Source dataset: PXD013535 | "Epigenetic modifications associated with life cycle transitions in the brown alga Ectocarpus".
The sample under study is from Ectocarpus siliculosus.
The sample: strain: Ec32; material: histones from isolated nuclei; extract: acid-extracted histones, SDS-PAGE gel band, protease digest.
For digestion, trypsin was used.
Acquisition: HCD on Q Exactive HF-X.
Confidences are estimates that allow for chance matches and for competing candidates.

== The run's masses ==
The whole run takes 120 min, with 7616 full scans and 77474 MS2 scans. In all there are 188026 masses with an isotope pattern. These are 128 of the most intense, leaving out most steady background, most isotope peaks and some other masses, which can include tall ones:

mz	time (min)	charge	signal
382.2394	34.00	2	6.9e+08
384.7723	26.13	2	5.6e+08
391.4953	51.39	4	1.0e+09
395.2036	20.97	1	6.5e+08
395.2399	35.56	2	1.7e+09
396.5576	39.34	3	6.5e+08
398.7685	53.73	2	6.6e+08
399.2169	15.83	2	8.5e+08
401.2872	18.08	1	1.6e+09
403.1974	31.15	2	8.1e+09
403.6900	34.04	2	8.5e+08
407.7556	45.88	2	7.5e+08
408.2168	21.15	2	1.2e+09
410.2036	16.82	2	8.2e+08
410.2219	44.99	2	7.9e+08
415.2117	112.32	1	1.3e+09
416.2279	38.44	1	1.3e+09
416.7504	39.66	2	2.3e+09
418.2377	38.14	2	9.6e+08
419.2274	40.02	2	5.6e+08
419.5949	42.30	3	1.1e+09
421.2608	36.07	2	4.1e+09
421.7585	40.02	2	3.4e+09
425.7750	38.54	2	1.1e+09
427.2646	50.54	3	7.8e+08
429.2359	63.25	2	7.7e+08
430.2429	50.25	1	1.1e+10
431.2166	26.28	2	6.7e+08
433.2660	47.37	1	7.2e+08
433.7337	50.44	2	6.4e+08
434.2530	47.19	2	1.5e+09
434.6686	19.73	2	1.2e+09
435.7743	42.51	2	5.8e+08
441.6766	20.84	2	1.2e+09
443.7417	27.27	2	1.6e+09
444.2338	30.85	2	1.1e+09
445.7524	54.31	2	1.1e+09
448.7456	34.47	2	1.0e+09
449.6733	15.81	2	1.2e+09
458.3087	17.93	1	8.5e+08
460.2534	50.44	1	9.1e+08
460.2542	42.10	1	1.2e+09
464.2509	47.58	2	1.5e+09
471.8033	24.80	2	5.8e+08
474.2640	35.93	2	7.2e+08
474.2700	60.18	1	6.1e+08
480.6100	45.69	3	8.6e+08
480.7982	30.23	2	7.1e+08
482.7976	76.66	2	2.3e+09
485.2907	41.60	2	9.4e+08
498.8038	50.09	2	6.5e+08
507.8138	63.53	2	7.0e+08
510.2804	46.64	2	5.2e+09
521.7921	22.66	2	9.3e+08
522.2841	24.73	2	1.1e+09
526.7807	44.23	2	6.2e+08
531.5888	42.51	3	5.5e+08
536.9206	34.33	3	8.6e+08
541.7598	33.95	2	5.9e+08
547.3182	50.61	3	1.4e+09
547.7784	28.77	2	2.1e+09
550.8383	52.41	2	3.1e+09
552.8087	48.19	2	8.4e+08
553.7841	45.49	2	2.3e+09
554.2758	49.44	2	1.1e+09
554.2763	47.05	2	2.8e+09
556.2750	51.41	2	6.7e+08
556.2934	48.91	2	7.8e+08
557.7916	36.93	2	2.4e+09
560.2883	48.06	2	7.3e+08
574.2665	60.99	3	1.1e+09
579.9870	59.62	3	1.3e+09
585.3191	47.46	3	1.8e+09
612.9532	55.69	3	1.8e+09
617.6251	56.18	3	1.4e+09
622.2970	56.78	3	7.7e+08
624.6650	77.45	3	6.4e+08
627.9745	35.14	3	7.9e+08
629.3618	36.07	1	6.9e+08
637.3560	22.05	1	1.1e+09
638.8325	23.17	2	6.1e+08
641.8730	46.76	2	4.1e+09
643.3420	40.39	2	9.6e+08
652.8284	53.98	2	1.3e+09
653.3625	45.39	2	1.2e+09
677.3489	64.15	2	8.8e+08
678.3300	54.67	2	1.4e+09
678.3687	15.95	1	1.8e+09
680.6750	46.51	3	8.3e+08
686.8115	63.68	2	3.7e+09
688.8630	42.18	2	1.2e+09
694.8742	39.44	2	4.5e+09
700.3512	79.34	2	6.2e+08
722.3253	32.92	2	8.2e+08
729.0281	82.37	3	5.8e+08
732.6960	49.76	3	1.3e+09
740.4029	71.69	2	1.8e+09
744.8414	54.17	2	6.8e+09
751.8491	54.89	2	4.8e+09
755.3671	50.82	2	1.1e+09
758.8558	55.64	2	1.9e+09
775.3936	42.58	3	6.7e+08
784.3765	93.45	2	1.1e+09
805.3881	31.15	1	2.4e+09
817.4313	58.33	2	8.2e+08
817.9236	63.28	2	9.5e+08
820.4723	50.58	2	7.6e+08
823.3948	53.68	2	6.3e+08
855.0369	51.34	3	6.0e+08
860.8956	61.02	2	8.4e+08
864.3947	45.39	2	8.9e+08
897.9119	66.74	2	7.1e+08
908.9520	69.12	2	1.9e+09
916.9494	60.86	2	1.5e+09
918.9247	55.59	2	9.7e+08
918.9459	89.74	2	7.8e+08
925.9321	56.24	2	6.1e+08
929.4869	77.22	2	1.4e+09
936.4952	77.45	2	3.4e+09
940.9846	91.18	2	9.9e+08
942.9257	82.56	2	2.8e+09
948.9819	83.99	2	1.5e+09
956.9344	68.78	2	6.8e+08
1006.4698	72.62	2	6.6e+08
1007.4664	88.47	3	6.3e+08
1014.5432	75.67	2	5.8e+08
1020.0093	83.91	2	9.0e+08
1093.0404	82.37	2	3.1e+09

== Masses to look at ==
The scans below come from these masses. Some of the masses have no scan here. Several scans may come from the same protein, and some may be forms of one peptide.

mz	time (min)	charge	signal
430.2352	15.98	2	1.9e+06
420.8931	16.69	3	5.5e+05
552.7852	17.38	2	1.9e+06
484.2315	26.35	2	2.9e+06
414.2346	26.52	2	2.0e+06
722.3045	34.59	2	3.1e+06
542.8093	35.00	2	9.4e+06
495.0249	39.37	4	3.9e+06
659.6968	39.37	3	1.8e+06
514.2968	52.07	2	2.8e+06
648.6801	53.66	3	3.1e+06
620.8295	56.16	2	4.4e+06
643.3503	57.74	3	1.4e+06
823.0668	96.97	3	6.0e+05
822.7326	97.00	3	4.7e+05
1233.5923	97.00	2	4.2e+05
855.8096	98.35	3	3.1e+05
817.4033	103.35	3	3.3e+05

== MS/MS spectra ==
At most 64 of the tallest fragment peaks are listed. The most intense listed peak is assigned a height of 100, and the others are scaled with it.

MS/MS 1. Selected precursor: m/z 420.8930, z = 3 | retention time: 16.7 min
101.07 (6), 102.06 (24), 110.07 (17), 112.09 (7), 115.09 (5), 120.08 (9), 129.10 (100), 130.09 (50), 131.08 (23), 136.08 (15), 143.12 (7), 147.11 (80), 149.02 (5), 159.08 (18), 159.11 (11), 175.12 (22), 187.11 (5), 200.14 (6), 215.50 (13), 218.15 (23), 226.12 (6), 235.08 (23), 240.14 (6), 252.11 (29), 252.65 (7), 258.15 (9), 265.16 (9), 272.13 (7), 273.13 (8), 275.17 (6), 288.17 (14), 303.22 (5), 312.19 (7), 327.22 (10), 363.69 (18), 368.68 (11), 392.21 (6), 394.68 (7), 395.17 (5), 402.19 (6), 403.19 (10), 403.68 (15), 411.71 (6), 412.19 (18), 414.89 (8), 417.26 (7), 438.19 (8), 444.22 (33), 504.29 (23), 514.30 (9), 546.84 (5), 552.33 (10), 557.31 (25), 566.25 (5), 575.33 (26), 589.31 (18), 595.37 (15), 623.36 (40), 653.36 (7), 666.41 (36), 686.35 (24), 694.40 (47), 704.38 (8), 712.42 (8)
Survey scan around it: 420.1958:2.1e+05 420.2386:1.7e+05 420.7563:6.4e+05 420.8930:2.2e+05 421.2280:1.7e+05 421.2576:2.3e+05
Fragment assignments: 102.06: imm(E) | 112.09: imm(R-NH3) | 175.12: y1 | 252.65: y4²⁺ | 288.17: y5²⁺ | 303.22: y2 | 414.89: precursor-H2O³⁺ | 417.26: y3 | 444.22: b4 | 504.29: y4 | 557.31: b5 | 575.33: y5 | 686.35: b6 | 704.38: y6
Possible identities:
- TRGEIEASNKR [99%]
From: Cation-transporting P-type ATPase N-terminal domain-containing protein (Esi_0016_0197, D7FLP6)

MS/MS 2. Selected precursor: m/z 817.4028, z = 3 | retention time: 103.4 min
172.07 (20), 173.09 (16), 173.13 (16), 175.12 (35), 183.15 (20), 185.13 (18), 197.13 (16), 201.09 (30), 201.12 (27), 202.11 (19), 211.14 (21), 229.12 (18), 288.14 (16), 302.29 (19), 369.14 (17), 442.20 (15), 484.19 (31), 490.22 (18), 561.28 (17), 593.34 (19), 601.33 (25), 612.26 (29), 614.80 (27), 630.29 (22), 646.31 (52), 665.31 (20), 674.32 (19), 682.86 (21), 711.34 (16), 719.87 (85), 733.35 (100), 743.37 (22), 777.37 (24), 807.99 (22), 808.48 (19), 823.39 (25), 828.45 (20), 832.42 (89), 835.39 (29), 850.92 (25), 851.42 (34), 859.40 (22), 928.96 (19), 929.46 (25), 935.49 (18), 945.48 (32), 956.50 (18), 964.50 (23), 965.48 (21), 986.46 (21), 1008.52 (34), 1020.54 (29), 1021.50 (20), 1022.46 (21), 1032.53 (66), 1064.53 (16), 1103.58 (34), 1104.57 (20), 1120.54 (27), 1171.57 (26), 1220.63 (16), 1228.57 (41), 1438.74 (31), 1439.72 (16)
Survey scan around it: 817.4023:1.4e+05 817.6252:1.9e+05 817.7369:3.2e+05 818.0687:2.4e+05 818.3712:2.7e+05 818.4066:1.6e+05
Fragment assignments: 175.12: y1 | 369.14: b4-NH3 | 490.22: y4 | 630.29: b6 | 646.31: y6 | 674.32: y13-NH3²⁺ | 733.35: y7 | 743.37: b7 | 832.42: y8 | 1032.53: y10 | 1103.58: y11
Possible identities:
- QAADMILLDDNFASIVSGVEEGR [90%]
From: Cation-transporting P-type ATPase N-terminal domain-containing protein (Esi_0016_0197, D7FLP6)

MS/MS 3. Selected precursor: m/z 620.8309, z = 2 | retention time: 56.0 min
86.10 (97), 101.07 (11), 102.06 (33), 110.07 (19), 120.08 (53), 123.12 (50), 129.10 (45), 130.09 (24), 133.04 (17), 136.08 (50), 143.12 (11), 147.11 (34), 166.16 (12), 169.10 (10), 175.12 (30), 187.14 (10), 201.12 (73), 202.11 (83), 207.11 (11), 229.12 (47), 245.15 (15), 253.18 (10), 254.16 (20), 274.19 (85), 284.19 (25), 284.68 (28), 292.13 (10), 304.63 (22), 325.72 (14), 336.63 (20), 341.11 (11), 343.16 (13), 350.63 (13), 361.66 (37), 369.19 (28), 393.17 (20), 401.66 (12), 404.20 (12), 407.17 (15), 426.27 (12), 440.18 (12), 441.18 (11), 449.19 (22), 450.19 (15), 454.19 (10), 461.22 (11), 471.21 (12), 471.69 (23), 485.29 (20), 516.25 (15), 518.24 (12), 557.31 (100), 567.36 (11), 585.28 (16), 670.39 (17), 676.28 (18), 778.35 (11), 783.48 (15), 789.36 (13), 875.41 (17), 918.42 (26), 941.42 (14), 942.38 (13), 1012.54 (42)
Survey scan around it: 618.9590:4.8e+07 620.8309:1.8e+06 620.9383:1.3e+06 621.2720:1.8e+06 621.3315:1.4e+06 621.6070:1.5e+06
Fragment assignments: 86.10: imm(L/I) | 102.06: imm(E) | 175.12: y1 | 201.12: a2 | 229.12: b2 | 274.19: y2 | 343.16: b4 | 440.18: b5-H2O | 557.31: y5 | 670.39: y6 | 783.48: y7 | 1012.54: y10
Possible identities:
- VEGGDLIPADVR [99%]
From: Cation-transporting P-type ATPase N-terminal domain-containing protein (Esi_0016_0197, D7FLP6)

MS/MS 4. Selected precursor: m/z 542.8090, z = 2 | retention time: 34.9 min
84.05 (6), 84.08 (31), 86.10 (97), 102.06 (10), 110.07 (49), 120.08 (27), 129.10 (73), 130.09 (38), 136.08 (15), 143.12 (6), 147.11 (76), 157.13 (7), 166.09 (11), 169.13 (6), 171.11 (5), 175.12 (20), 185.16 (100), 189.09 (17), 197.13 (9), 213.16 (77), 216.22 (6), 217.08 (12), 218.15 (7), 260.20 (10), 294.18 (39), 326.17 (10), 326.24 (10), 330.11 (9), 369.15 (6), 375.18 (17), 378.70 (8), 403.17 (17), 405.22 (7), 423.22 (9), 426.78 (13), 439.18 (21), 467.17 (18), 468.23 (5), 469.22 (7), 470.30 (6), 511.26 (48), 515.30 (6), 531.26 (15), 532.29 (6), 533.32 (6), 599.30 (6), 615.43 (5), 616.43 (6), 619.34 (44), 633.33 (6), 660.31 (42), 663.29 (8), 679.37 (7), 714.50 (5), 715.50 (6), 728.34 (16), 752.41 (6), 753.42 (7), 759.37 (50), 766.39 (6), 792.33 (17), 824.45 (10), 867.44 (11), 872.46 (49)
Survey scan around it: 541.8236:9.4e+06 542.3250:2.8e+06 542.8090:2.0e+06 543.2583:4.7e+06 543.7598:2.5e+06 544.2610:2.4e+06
Fragment assignments: 84.05: imm(E-H2O) | 86.10: imm(L/I) | 102.06: imm(E) | 175.12: y1 | 185.16: a2 | 213.16: b2 | 326.24: b3 | 531.26: y4 | 660.31: y5 | 759.37: y6 | 872.46: y7
Possible identities:
- LVIVENNQR [99%]
From: Cation-transporting P-type ATPase N-terminal domain-containing protein (Esi_0016_0197, D7FLP6)

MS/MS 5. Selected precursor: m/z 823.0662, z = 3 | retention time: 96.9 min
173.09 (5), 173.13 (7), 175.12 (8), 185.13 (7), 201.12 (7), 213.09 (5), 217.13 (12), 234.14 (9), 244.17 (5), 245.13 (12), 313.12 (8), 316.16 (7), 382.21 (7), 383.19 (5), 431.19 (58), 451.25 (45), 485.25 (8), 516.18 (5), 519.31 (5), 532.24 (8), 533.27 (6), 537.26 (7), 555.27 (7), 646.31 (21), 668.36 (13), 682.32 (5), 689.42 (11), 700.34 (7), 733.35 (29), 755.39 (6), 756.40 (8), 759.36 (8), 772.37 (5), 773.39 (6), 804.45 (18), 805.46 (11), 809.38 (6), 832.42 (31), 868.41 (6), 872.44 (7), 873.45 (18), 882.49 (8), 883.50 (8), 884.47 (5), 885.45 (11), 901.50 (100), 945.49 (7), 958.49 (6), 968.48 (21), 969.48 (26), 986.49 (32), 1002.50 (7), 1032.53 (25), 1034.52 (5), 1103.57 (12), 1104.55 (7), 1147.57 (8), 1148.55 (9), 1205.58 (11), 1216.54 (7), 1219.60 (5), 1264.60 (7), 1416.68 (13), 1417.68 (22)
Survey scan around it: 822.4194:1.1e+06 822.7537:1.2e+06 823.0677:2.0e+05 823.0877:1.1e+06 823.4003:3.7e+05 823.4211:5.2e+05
Fragment assignments: 175.12: y1 | 516.18: b5-NH3 | 646.31: y6 | 733.35: y7 | 759.36: b7 | 832.42: y8 | 872.44: b8 | 873.45: b8 iso1 | 945.49: y9 | 958.49: y18-H2O²⁺ | 969.48: b9-H2O | 1032.53: y10 | 1103.57: y11 | 1216.54: b11
Possible identities:
- QAADM[+15.9949]ILLDDNFASIVSGVEEGR picked at isotope +1 [90%]
From: Cation-transporting P-type ATPase N-terminal domain-containing protein (Esi_0016_0197, D7FLP6)

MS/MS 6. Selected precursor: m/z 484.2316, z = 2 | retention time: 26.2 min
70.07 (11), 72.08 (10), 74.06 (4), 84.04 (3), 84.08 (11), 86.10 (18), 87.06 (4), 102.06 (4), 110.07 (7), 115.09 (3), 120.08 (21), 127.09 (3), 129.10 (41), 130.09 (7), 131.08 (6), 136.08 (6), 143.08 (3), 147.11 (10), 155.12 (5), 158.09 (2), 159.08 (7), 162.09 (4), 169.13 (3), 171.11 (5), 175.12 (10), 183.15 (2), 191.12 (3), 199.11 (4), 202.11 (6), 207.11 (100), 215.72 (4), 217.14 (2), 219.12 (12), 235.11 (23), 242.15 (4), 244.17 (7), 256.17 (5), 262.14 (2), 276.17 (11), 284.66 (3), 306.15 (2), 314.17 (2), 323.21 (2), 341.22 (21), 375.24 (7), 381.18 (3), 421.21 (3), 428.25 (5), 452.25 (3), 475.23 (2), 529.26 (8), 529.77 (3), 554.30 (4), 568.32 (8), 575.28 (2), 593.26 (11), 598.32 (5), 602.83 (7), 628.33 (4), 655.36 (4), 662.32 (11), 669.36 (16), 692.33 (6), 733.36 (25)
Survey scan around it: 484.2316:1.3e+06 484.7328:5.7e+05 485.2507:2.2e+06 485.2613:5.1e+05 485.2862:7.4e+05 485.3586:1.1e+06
Fragment assignments: 70.07: imm(P) | 84.08: imm(K-NH3) | 120.08: imm(F) | 129.10: y1-H2O | 130.09: y1-NH3 | 131.08: int AS-CO | 147.11: y1 | 159.08: int AS | 207.11: a2 | 235.11: b2 | 244.17: y2 | 306.15: b3 | 323.21: y3-H2O | 341.22: y3 | 428.25: y4 | 598.32: y6-CH4SO | 662.32: y6 | 669.36: y7-CH4SO | 733.36: y7
Possible identities:
- SFASM[+15.9949]SPPK [99%]
From: Cation-transporting P-type ATPase N-terminal domain-containing protein (Esi_0016_0197, D7FLP6)

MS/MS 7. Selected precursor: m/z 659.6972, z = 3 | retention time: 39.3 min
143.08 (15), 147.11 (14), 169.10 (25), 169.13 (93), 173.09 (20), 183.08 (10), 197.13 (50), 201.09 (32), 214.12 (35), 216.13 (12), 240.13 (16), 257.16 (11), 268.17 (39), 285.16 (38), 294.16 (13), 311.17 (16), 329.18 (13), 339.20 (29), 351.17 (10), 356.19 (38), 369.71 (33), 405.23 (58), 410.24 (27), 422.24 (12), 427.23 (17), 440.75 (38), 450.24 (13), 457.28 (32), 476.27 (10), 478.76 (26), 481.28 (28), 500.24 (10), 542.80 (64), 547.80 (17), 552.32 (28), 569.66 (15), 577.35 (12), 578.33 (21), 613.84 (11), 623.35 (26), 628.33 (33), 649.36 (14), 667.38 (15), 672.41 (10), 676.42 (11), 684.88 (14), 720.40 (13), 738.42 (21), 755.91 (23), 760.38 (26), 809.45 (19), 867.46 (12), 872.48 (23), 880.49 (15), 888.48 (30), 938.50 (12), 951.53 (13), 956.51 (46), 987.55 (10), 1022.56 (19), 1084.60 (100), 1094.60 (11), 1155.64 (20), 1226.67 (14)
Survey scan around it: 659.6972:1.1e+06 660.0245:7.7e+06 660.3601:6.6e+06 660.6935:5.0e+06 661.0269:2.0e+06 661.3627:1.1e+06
Fragment assignments: 147.11: y1 | 294.16: b3 | 577.35: b6 | 676.42: b7 | 872.48: y8
Possible identities:
- VGHIVAVTGDGVNDSPALKK [90%]
From: Cation-transporting P-type ATPase N-terminal domain-containing protein (Esi_0016_0197, D7FLP6)

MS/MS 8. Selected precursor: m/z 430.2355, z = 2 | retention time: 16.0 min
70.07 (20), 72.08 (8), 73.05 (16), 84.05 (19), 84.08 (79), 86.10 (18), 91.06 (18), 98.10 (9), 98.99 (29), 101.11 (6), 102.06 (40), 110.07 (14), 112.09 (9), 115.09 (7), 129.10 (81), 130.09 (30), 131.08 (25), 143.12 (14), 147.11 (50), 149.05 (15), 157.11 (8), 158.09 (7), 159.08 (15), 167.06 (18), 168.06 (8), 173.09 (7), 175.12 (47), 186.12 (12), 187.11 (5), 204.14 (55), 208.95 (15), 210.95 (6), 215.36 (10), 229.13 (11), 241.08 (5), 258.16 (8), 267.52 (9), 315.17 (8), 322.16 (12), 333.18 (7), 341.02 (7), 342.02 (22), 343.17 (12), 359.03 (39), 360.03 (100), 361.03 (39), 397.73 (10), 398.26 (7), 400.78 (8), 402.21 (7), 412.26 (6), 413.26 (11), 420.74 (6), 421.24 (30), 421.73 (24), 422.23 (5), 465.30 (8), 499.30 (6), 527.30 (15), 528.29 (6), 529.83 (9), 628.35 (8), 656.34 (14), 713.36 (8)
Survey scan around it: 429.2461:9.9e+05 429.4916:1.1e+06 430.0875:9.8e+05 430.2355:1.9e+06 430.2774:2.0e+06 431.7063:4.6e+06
Fragment assignments: 84.05: imm(E-H2O) | 84.08: imm(K-NH3) | 86.10: imm(L/I) | 101.11: imm(K) | 102.06: imm(E) | 112.09: imm(R-NH3) | 129.10: y1-H2O | 130.09: y1-NH3 | 147.11: y1 | 186.12: y2-H2O | 187.11: y2-NH3 | 204.14: y2 | 315.17: y3-H2O | 333.18: y3 | 398.26: b3 | 499.30: a4 | 527.30: b4 | 628.35: a5 | 656.34: b5 | 713.36: b6
Possible identities:
- RLQEEGK [98%]
From: Cation-transporting P-type ATPase N-terminal domain-containing protein (Esi_0016_0197, D7FLP6)

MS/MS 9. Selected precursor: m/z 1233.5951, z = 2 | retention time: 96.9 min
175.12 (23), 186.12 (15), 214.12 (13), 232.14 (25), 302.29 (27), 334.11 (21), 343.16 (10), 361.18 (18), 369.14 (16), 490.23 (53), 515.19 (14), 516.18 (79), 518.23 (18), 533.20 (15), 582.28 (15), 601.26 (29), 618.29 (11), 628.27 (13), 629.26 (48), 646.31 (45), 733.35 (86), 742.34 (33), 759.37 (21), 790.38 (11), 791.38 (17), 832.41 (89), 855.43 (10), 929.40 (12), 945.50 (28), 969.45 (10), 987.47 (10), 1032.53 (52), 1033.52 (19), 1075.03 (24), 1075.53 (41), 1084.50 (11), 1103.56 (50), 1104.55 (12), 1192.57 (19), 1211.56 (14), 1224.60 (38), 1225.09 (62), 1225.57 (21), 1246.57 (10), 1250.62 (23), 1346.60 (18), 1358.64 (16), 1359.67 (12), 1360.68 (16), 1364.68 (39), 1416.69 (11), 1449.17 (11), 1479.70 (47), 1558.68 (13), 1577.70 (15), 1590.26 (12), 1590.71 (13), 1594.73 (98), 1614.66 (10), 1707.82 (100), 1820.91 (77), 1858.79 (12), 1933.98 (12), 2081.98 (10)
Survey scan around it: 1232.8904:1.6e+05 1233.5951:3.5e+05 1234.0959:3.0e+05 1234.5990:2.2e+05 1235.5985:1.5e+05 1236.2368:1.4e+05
Against scan 2, this peptide measures about 15.99 Da heavier. The peaks in common include scan 2's y1, y4, y6, y7, y8, y10 and y11. Moved by the same mass: scan 2's b7 to 759.37.
Fragment assignments: 175.12: y1 | 232.14: y2 | 334.11: int ADM[+15.9949] | 361.18: y3 | 369.14: b4-NH3 | 490.23: y4 | 515.19: b5-H2O | 516.18: b5-NH3 | 533.20: b5 | 582.28: b6-CH4SO | 628.27: b6-H2O | 629.26: b6-NH3 | 646.31: y6 | 733.35: y7 | 742.34: b7-NH3 | 759.37: b7 | 832.41: y8 | 855.43: b8-NH3 | 945.50: y9 | 969.45: b9-H2O | 987.47: b9 | 1032.53: y10 | 1084.50: b10-H2O | 1103.56: y11 | 1224.60: precursor-H2O²⁺ | 1225.09: precursor-NH3²⁺ | 1250.62: y12 | 1346.60: b12-NH3 | 1364.68: y13 | 1479.70: y14 | 1577.70: y15-NH3 | 1594.73: y15 | 1707.82: y16 | 1820.91: y17 | 1933.98: y18
Possible identities:
- QAADM[+15.9949]ILLDDNFASIVSGVEEGR [99%]
From: Cation-transporting P-type ATPase N-terminal domain-containing protein (Esi_0016_0197, D7FLP6)

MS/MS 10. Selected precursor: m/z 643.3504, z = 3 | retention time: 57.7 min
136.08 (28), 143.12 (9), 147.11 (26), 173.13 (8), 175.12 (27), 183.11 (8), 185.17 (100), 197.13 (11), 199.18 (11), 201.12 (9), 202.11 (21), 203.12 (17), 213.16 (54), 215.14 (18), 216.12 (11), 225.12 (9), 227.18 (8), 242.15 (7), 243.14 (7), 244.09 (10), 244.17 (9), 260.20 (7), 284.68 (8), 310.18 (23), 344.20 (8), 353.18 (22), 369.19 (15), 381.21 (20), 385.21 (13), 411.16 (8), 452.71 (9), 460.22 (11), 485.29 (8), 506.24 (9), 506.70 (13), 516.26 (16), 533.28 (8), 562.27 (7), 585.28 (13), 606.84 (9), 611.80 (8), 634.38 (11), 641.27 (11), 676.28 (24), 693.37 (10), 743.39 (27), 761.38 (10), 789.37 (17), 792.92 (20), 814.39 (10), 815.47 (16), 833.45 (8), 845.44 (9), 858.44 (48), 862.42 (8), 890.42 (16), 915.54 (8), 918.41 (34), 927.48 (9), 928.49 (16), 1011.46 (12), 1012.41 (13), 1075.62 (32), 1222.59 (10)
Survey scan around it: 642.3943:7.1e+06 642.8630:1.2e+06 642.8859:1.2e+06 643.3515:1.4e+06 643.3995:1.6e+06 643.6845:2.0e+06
Fragment assignments: 136.08: imm(Y) | 147.11: y1 | 185.17: a2 | 213.16: b2 | 310.18: y2 | 344.20: b3 | 381.21: y3 | 411.16: int TGDH | 606.84: y11²⁺ | 743.39: y14²⁺ | 792.92: y15²⁺ | 858.44: y16²⁺ | 1075.62: y10
Possible identities:
- VIMVTGDHPITAQAIAYK [90%]
From: Cation-transporting P-type ATPase N-terminal domain-containing protein (Esi_0016_0197, D7FLP6)

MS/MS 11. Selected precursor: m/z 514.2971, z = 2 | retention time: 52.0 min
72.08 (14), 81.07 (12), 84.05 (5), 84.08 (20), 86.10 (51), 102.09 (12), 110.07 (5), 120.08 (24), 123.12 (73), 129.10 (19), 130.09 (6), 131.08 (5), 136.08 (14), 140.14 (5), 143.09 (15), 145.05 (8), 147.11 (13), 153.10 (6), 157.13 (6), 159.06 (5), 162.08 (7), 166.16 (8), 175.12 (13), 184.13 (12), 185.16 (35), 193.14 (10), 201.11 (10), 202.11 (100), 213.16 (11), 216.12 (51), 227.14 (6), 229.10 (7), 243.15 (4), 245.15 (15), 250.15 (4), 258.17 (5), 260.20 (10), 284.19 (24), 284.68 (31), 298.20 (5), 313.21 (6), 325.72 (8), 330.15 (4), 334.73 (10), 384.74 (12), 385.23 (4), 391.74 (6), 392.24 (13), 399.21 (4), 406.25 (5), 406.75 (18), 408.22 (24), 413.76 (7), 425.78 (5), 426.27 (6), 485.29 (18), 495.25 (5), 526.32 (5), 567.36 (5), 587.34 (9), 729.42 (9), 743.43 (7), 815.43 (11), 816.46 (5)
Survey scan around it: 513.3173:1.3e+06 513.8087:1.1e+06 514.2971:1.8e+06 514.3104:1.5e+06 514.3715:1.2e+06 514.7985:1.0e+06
Fragment assignments: 72.08: imm(V) | 84.05: imm(E-H2O) | 84.08: imm(K-NH3) | 86.10: imm(L/I) | 129.10: y1-H2O | 130.09: y1-NH3 | 147.11: y1 | 185.16: a2 | 213.16: b2 | 260.20: y2 | 330.15: int PMT | 399.21: y7-H2O²⁺ | 408.22: y7²⁺ | 587.34: y5 | 815.43: y7
Possible identities:
- IVPMTPELK [60%]
- none of these [40%]
From: Cation-transporting P-type ATPase N-terminal domain-containing protein (Esi_0016_0197, D7FLP6), if the peptide is right

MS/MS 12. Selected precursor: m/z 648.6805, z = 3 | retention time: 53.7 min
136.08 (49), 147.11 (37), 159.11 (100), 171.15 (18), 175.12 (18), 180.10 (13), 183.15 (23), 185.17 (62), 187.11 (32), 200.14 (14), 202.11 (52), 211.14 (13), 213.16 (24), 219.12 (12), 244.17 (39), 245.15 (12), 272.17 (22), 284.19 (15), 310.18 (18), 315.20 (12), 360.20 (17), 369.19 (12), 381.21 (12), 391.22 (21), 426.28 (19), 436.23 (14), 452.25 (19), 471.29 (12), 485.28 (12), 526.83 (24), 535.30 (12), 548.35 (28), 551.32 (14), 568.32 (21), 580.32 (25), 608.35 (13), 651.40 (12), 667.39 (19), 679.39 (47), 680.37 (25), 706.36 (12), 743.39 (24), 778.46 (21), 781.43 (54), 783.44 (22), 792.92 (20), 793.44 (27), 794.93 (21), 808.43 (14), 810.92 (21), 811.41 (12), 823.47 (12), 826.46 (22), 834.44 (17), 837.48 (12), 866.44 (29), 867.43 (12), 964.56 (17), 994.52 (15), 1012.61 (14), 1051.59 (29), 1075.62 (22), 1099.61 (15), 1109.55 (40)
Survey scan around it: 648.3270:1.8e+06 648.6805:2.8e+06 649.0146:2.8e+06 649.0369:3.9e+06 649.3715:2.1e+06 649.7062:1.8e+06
Relative to scan 10, this peptide measures about 15.99 Da heavier. Shared peaks include scan 10's b2, y1, y2, y3, y10, y14²⁺ and y15²⁺. Shifted by that mass, divided by the ion's charge: scan 10's b3 to 360.20, y16²⁺ to 866.44.
Fragment assignments: 136.08: imm(Y) | 147.11: y1 | 185.17: a2 | 213.16: b2 | 310.18: y2 | 360.20: b3 | 381.21: y3 | 743.39: y14²⁺ | 792.92: y15²⁺ | 834.44: y16-CH4SO²⁺ | 866.44: y16²⁺ | 1075.62: y10
Possible identities:
- VIM[+15.9949]VTGDHPITAQAIAYK [90%]
From: Cation-transporting P-type ATPase N-terminal domain-containing protein (Esi_0016_0197, D7FLP6)

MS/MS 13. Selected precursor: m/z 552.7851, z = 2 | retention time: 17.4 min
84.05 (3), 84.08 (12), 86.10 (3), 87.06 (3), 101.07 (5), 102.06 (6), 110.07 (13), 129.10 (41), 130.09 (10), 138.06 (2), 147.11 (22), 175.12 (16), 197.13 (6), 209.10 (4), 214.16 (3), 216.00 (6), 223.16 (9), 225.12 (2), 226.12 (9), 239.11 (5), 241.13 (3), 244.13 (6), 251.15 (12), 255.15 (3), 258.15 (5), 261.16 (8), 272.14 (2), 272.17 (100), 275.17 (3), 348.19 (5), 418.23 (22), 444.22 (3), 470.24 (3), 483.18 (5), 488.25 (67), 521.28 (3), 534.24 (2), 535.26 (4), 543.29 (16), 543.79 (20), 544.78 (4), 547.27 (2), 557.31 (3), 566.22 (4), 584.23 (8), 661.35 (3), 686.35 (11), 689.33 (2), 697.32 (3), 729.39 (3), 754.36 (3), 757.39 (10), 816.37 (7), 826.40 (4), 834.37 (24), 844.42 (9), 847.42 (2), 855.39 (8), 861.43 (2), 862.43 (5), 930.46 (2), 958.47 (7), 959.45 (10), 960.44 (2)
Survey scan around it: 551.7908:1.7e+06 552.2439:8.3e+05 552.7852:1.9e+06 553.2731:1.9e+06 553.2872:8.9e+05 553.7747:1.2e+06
Compared with scan 1, the neutral mass is about 156.10 Da lighter. The peaks in common include scan 1's b4, b5 and b6. Shifted by that mass: scan 1's y2 to 147.11 (y1 here), y3 to 261.16 (y2 here), y4 to 348.19 (y3 here).
Fragment assignments: 84.05: imm(E-H2O) | 84.08: imm(K-NH3) | 86.10: imm(L/I) | 87.06: imm(N) | 102.06: imm(E) | 129.10: y1-H2O | 130.09: y1-NH3 | 147.11: y1 | 241.13: b2-NH3 | 244.13: y2-NH3 | 261.16: y2 | 348.19: y3 | 444.22: b4 | 543.79: precursor-H2O²⁺ | 557.31: b5 | 661.35: y6 | 686.35: b6 | 729.39: a7 | 757.39: b7 | 826.40: b8-H2O | 844.42: b8 | 847.42: y8 | 958.47: b9
Possible identities:
- TRGEIEASNK [99%]
From: Cation-transporting P-type ATPase N-terminal domain-containing protein (Esi_0016_0197, D7FLP6)

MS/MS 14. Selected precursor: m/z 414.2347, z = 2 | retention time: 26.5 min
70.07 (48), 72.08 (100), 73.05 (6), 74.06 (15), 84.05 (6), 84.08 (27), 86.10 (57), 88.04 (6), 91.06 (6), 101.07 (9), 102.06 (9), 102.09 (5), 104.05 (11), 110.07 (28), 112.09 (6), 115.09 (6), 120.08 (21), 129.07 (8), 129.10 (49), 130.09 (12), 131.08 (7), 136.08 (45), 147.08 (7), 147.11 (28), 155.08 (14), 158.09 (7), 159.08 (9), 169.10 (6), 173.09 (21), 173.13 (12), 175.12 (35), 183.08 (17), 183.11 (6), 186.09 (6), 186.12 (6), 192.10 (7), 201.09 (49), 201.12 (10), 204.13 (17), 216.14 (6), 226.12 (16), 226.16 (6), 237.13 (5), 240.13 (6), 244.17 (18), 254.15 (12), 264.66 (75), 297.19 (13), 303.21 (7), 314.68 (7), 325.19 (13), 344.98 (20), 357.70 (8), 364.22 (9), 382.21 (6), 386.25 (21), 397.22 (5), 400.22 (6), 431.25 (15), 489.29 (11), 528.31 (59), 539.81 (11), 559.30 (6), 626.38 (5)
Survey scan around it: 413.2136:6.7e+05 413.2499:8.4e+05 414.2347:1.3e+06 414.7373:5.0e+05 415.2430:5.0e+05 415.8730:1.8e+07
Fragment assignments: 70.07: imm(P) | 72.08: imm(V) | 84.05: imm(E-H2O) | 84.08: imm(K-NH3) | 102.06: a1 | 129.10: y1-H2O | 130.09: y1-NH3 | 147.11: y1 | 173.09: a2 | 183.08: b2-H2O | 186.12: y2-H2O | 201.09: b2 | 204.13: y2 | 226.12: int PGA | 254.15: int VPG | 264.66: y6²⁺ | 325.19: int AVPG | 382.21: int PGAVG | 528.31: y6
Possible identities:
- EAVPGAVGK [99%]
From: Cation-transporting P-type ATPase N-terminal domain-containing protein (Esi_0016_0197, D7FLP6)

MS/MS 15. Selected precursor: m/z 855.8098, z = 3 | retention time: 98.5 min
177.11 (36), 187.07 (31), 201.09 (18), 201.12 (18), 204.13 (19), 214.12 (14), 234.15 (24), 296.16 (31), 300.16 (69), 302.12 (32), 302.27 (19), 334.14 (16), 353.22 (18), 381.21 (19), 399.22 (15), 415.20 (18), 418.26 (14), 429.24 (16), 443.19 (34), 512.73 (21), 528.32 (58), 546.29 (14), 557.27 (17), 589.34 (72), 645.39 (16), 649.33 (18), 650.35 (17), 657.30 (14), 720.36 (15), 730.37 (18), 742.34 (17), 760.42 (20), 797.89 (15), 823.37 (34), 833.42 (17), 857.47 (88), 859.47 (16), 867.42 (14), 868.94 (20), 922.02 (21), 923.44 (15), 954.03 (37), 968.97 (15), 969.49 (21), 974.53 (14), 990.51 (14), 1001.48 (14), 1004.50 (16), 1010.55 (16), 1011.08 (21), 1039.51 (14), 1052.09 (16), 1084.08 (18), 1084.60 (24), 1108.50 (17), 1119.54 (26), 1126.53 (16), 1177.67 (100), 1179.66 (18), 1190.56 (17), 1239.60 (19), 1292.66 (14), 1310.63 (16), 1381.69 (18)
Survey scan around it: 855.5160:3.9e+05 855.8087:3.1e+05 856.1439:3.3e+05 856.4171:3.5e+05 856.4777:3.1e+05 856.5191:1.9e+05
Fragment assignments: 187.07: b2 | 204.13: y2 | 300.16: b3 | 381.21: b4-H2O | 399.22: b4 | 528.32: y6 | 546.29: b5 | 589.34: y12²⁺ | 954.03: y19²⁺ | 1177.67: y12
Possible identities:
- EGLVFLGLM[+15.9949]ALIDPPREAVPGAVGK [90%]
From: Cation-transporting P-type ATPase N-terminal domain-containing protein (Esi_0016_0197, D7FLP6)

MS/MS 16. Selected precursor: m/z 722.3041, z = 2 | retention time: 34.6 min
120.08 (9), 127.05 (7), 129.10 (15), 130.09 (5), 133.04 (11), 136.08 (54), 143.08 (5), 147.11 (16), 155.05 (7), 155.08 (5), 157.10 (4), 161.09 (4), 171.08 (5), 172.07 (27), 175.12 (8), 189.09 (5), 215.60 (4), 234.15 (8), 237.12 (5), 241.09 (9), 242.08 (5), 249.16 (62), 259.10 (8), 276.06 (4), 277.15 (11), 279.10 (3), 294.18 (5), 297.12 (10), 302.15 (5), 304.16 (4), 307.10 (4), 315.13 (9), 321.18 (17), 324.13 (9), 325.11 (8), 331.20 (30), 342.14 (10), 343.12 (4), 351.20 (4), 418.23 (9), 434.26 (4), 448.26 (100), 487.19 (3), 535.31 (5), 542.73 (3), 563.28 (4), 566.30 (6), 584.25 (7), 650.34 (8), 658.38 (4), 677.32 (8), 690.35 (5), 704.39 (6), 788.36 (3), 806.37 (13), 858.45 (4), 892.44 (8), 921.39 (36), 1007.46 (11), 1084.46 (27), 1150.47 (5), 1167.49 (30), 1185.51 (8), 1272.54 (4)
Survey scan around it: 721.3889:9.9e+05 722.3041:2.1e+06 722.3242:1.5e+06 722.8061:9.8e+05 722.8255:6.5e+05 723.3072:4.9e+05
Fragment assignments: 120.08: imm(F) | 129.10: y1-H2O | 130.09: y1-NH3 | 136.08: imm(Y) | 147.11: y1 | 155.05: b2-NH3 | 155.08: int PG | 161.09: int ST-CO | 171.08: int ST-H2O | 172.07: b2 | 189.09: int ST | 241.09: b3-H2O | 242.08: b3-NH3 | 259.10: b3 | 277.15: y2-NH3 | 294.18: y2 | 302.15: int PGF | 342.14: b4-H2O | 343.12: b4-NH3 | 351.20: y3 | 448.26: y4 | 542.73: y9²⁺ | 563.28: y5 | 584.25: y10-H2O²⁺ | 677.32: y6 | 788.36: y7-H2O | 806.37: y7 | 921.39: y8 | 1084.46: y9 | 1167.49: y10-H2O | 1185.51: y10 | 1272.54: y11
Possible identities:
- GNSTYDENDPGFK [99%]
From: Cation-transporting P-type ATPase N-terminal domain-containing protein (Esi_0016_0197, D7FLP6)
Probable co-eluting peptide: YIC[+57.0215]DNQDTISSK (2+, m/z 722.32): 234.15: y2 | 321.18: y3 | 434.26: y4 | 535.31: y5 | 650.34: y6 | 892.44: y8 | 1007.46: y9

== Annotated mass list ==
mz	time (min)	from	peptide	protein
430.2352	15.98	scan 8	RLQEEGK	Cation-transporting P-type ATPase N-terminal domain-containing protein (D7FLP6)
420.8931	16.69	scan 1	TRGEIEASNKR	Cation-transporting P-type ATPase N-terminal domain-containing protein (D7FLP6)
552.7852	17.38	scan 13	TRGEIEASNK	Cation-transporting P-type ATPase N-terminal domain-containing protein (D7FLP6)
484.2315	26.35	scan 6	SFASM[+15.9949]SPPK	Cation-transporting P-type ATPase N-terminal domain-containing protein (D7FLP6)
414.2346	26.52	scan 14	EAVPGAVGK	Cation-transporting P-type ATPase N-terminal domain-containing protein (D7FLP6)
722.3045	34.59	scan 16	GNSTYDENDPGFK	Cation-transporting P-type ATPase N-terminal domain-containing protein (D7FLP6)
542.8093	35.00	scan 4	LVIVENNQR	Cation-transporting P-type ATPase N-terminal domain-containing protein (D7FLP6)
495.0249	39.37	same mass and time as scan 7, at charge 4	VGHIVAVTGDGVNDSPALKK	Cation-transporting P-type ATPase N-terminal domain-containing protein (D7FLP6)
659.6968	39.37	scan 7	VGHIVAVTGDGVNDSPALKK	Cation-transporting P-type ATPase N-terminal domain-containing protein (D7FLP6)
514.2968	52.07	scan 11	IVPMTPELK (uncertain)	Cation-transporting P-type ATPase N-terminal domain-containing protein (D7FLP6), if the peptide is right
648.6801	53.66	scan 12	VIM[+15.9949]VTGDHPITAQAIAYK	Cation-transporting P-type ATPase N-terminal domain-containing protein (D7FLP6)
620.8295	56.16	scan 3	VEGGDLIPADVR	Cation-transporting P-type ATPase N-terminal domain-containing protein (D7FLP6)
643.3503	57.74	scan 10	VIMVTGDHPITAQAIAYK	Cation-transporting P-type ATPase N-terminal domain-containing protein (D7FLP6)
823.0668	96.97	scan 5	QAADM[+15.9949]ILLDDNFASIVSGVEEGR picked at isotope +1	Cation-transporting P-type ATPase N-terminal domain-containing protein (D7FLP6)
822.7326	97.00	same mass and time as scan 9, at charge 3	QAADM[+15.9949]ILLDDNFASIVSGVEEGR	Cation-transporting P-type ATPase N-terminal domain-containing protein (D7FLP6)
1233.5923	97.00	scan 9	QAADM[+15.9949]ILLDDNFASIVSGVEEGR	Cation-transporting P-type ATPase N-terminal domain-containing protein (D7FLP6)
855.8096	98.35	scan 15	EGLVFLGLM[+15.9949]ALIDPPREAVPGAVGK	Cation-transporting P-type ATPase N-terminal domain-containing protein (D7FLP6)
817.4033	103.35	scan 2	QAADMILLDDNFASIVSGVEEGR	Cation-transporting P-type ATPase N-terminal domain-containing protein (D7FLP6)

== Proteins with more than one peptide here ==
- Scans 1, 2, 3, 4, 5, 6, 7, 8, 9, 10, 12, 13, 14, 15 and 16: 12 peptides of Cation-transporting P-type ATPase N-terminal domain-containing protein (Esi_0016_0197, D7FLP6). These scans cover residues 53-59, 137-145, 170-181, 389-401, 501-525, 533-550, 558-568, 623-651 and 668-690 of its 1236 residues. Scan 11 may belong here too.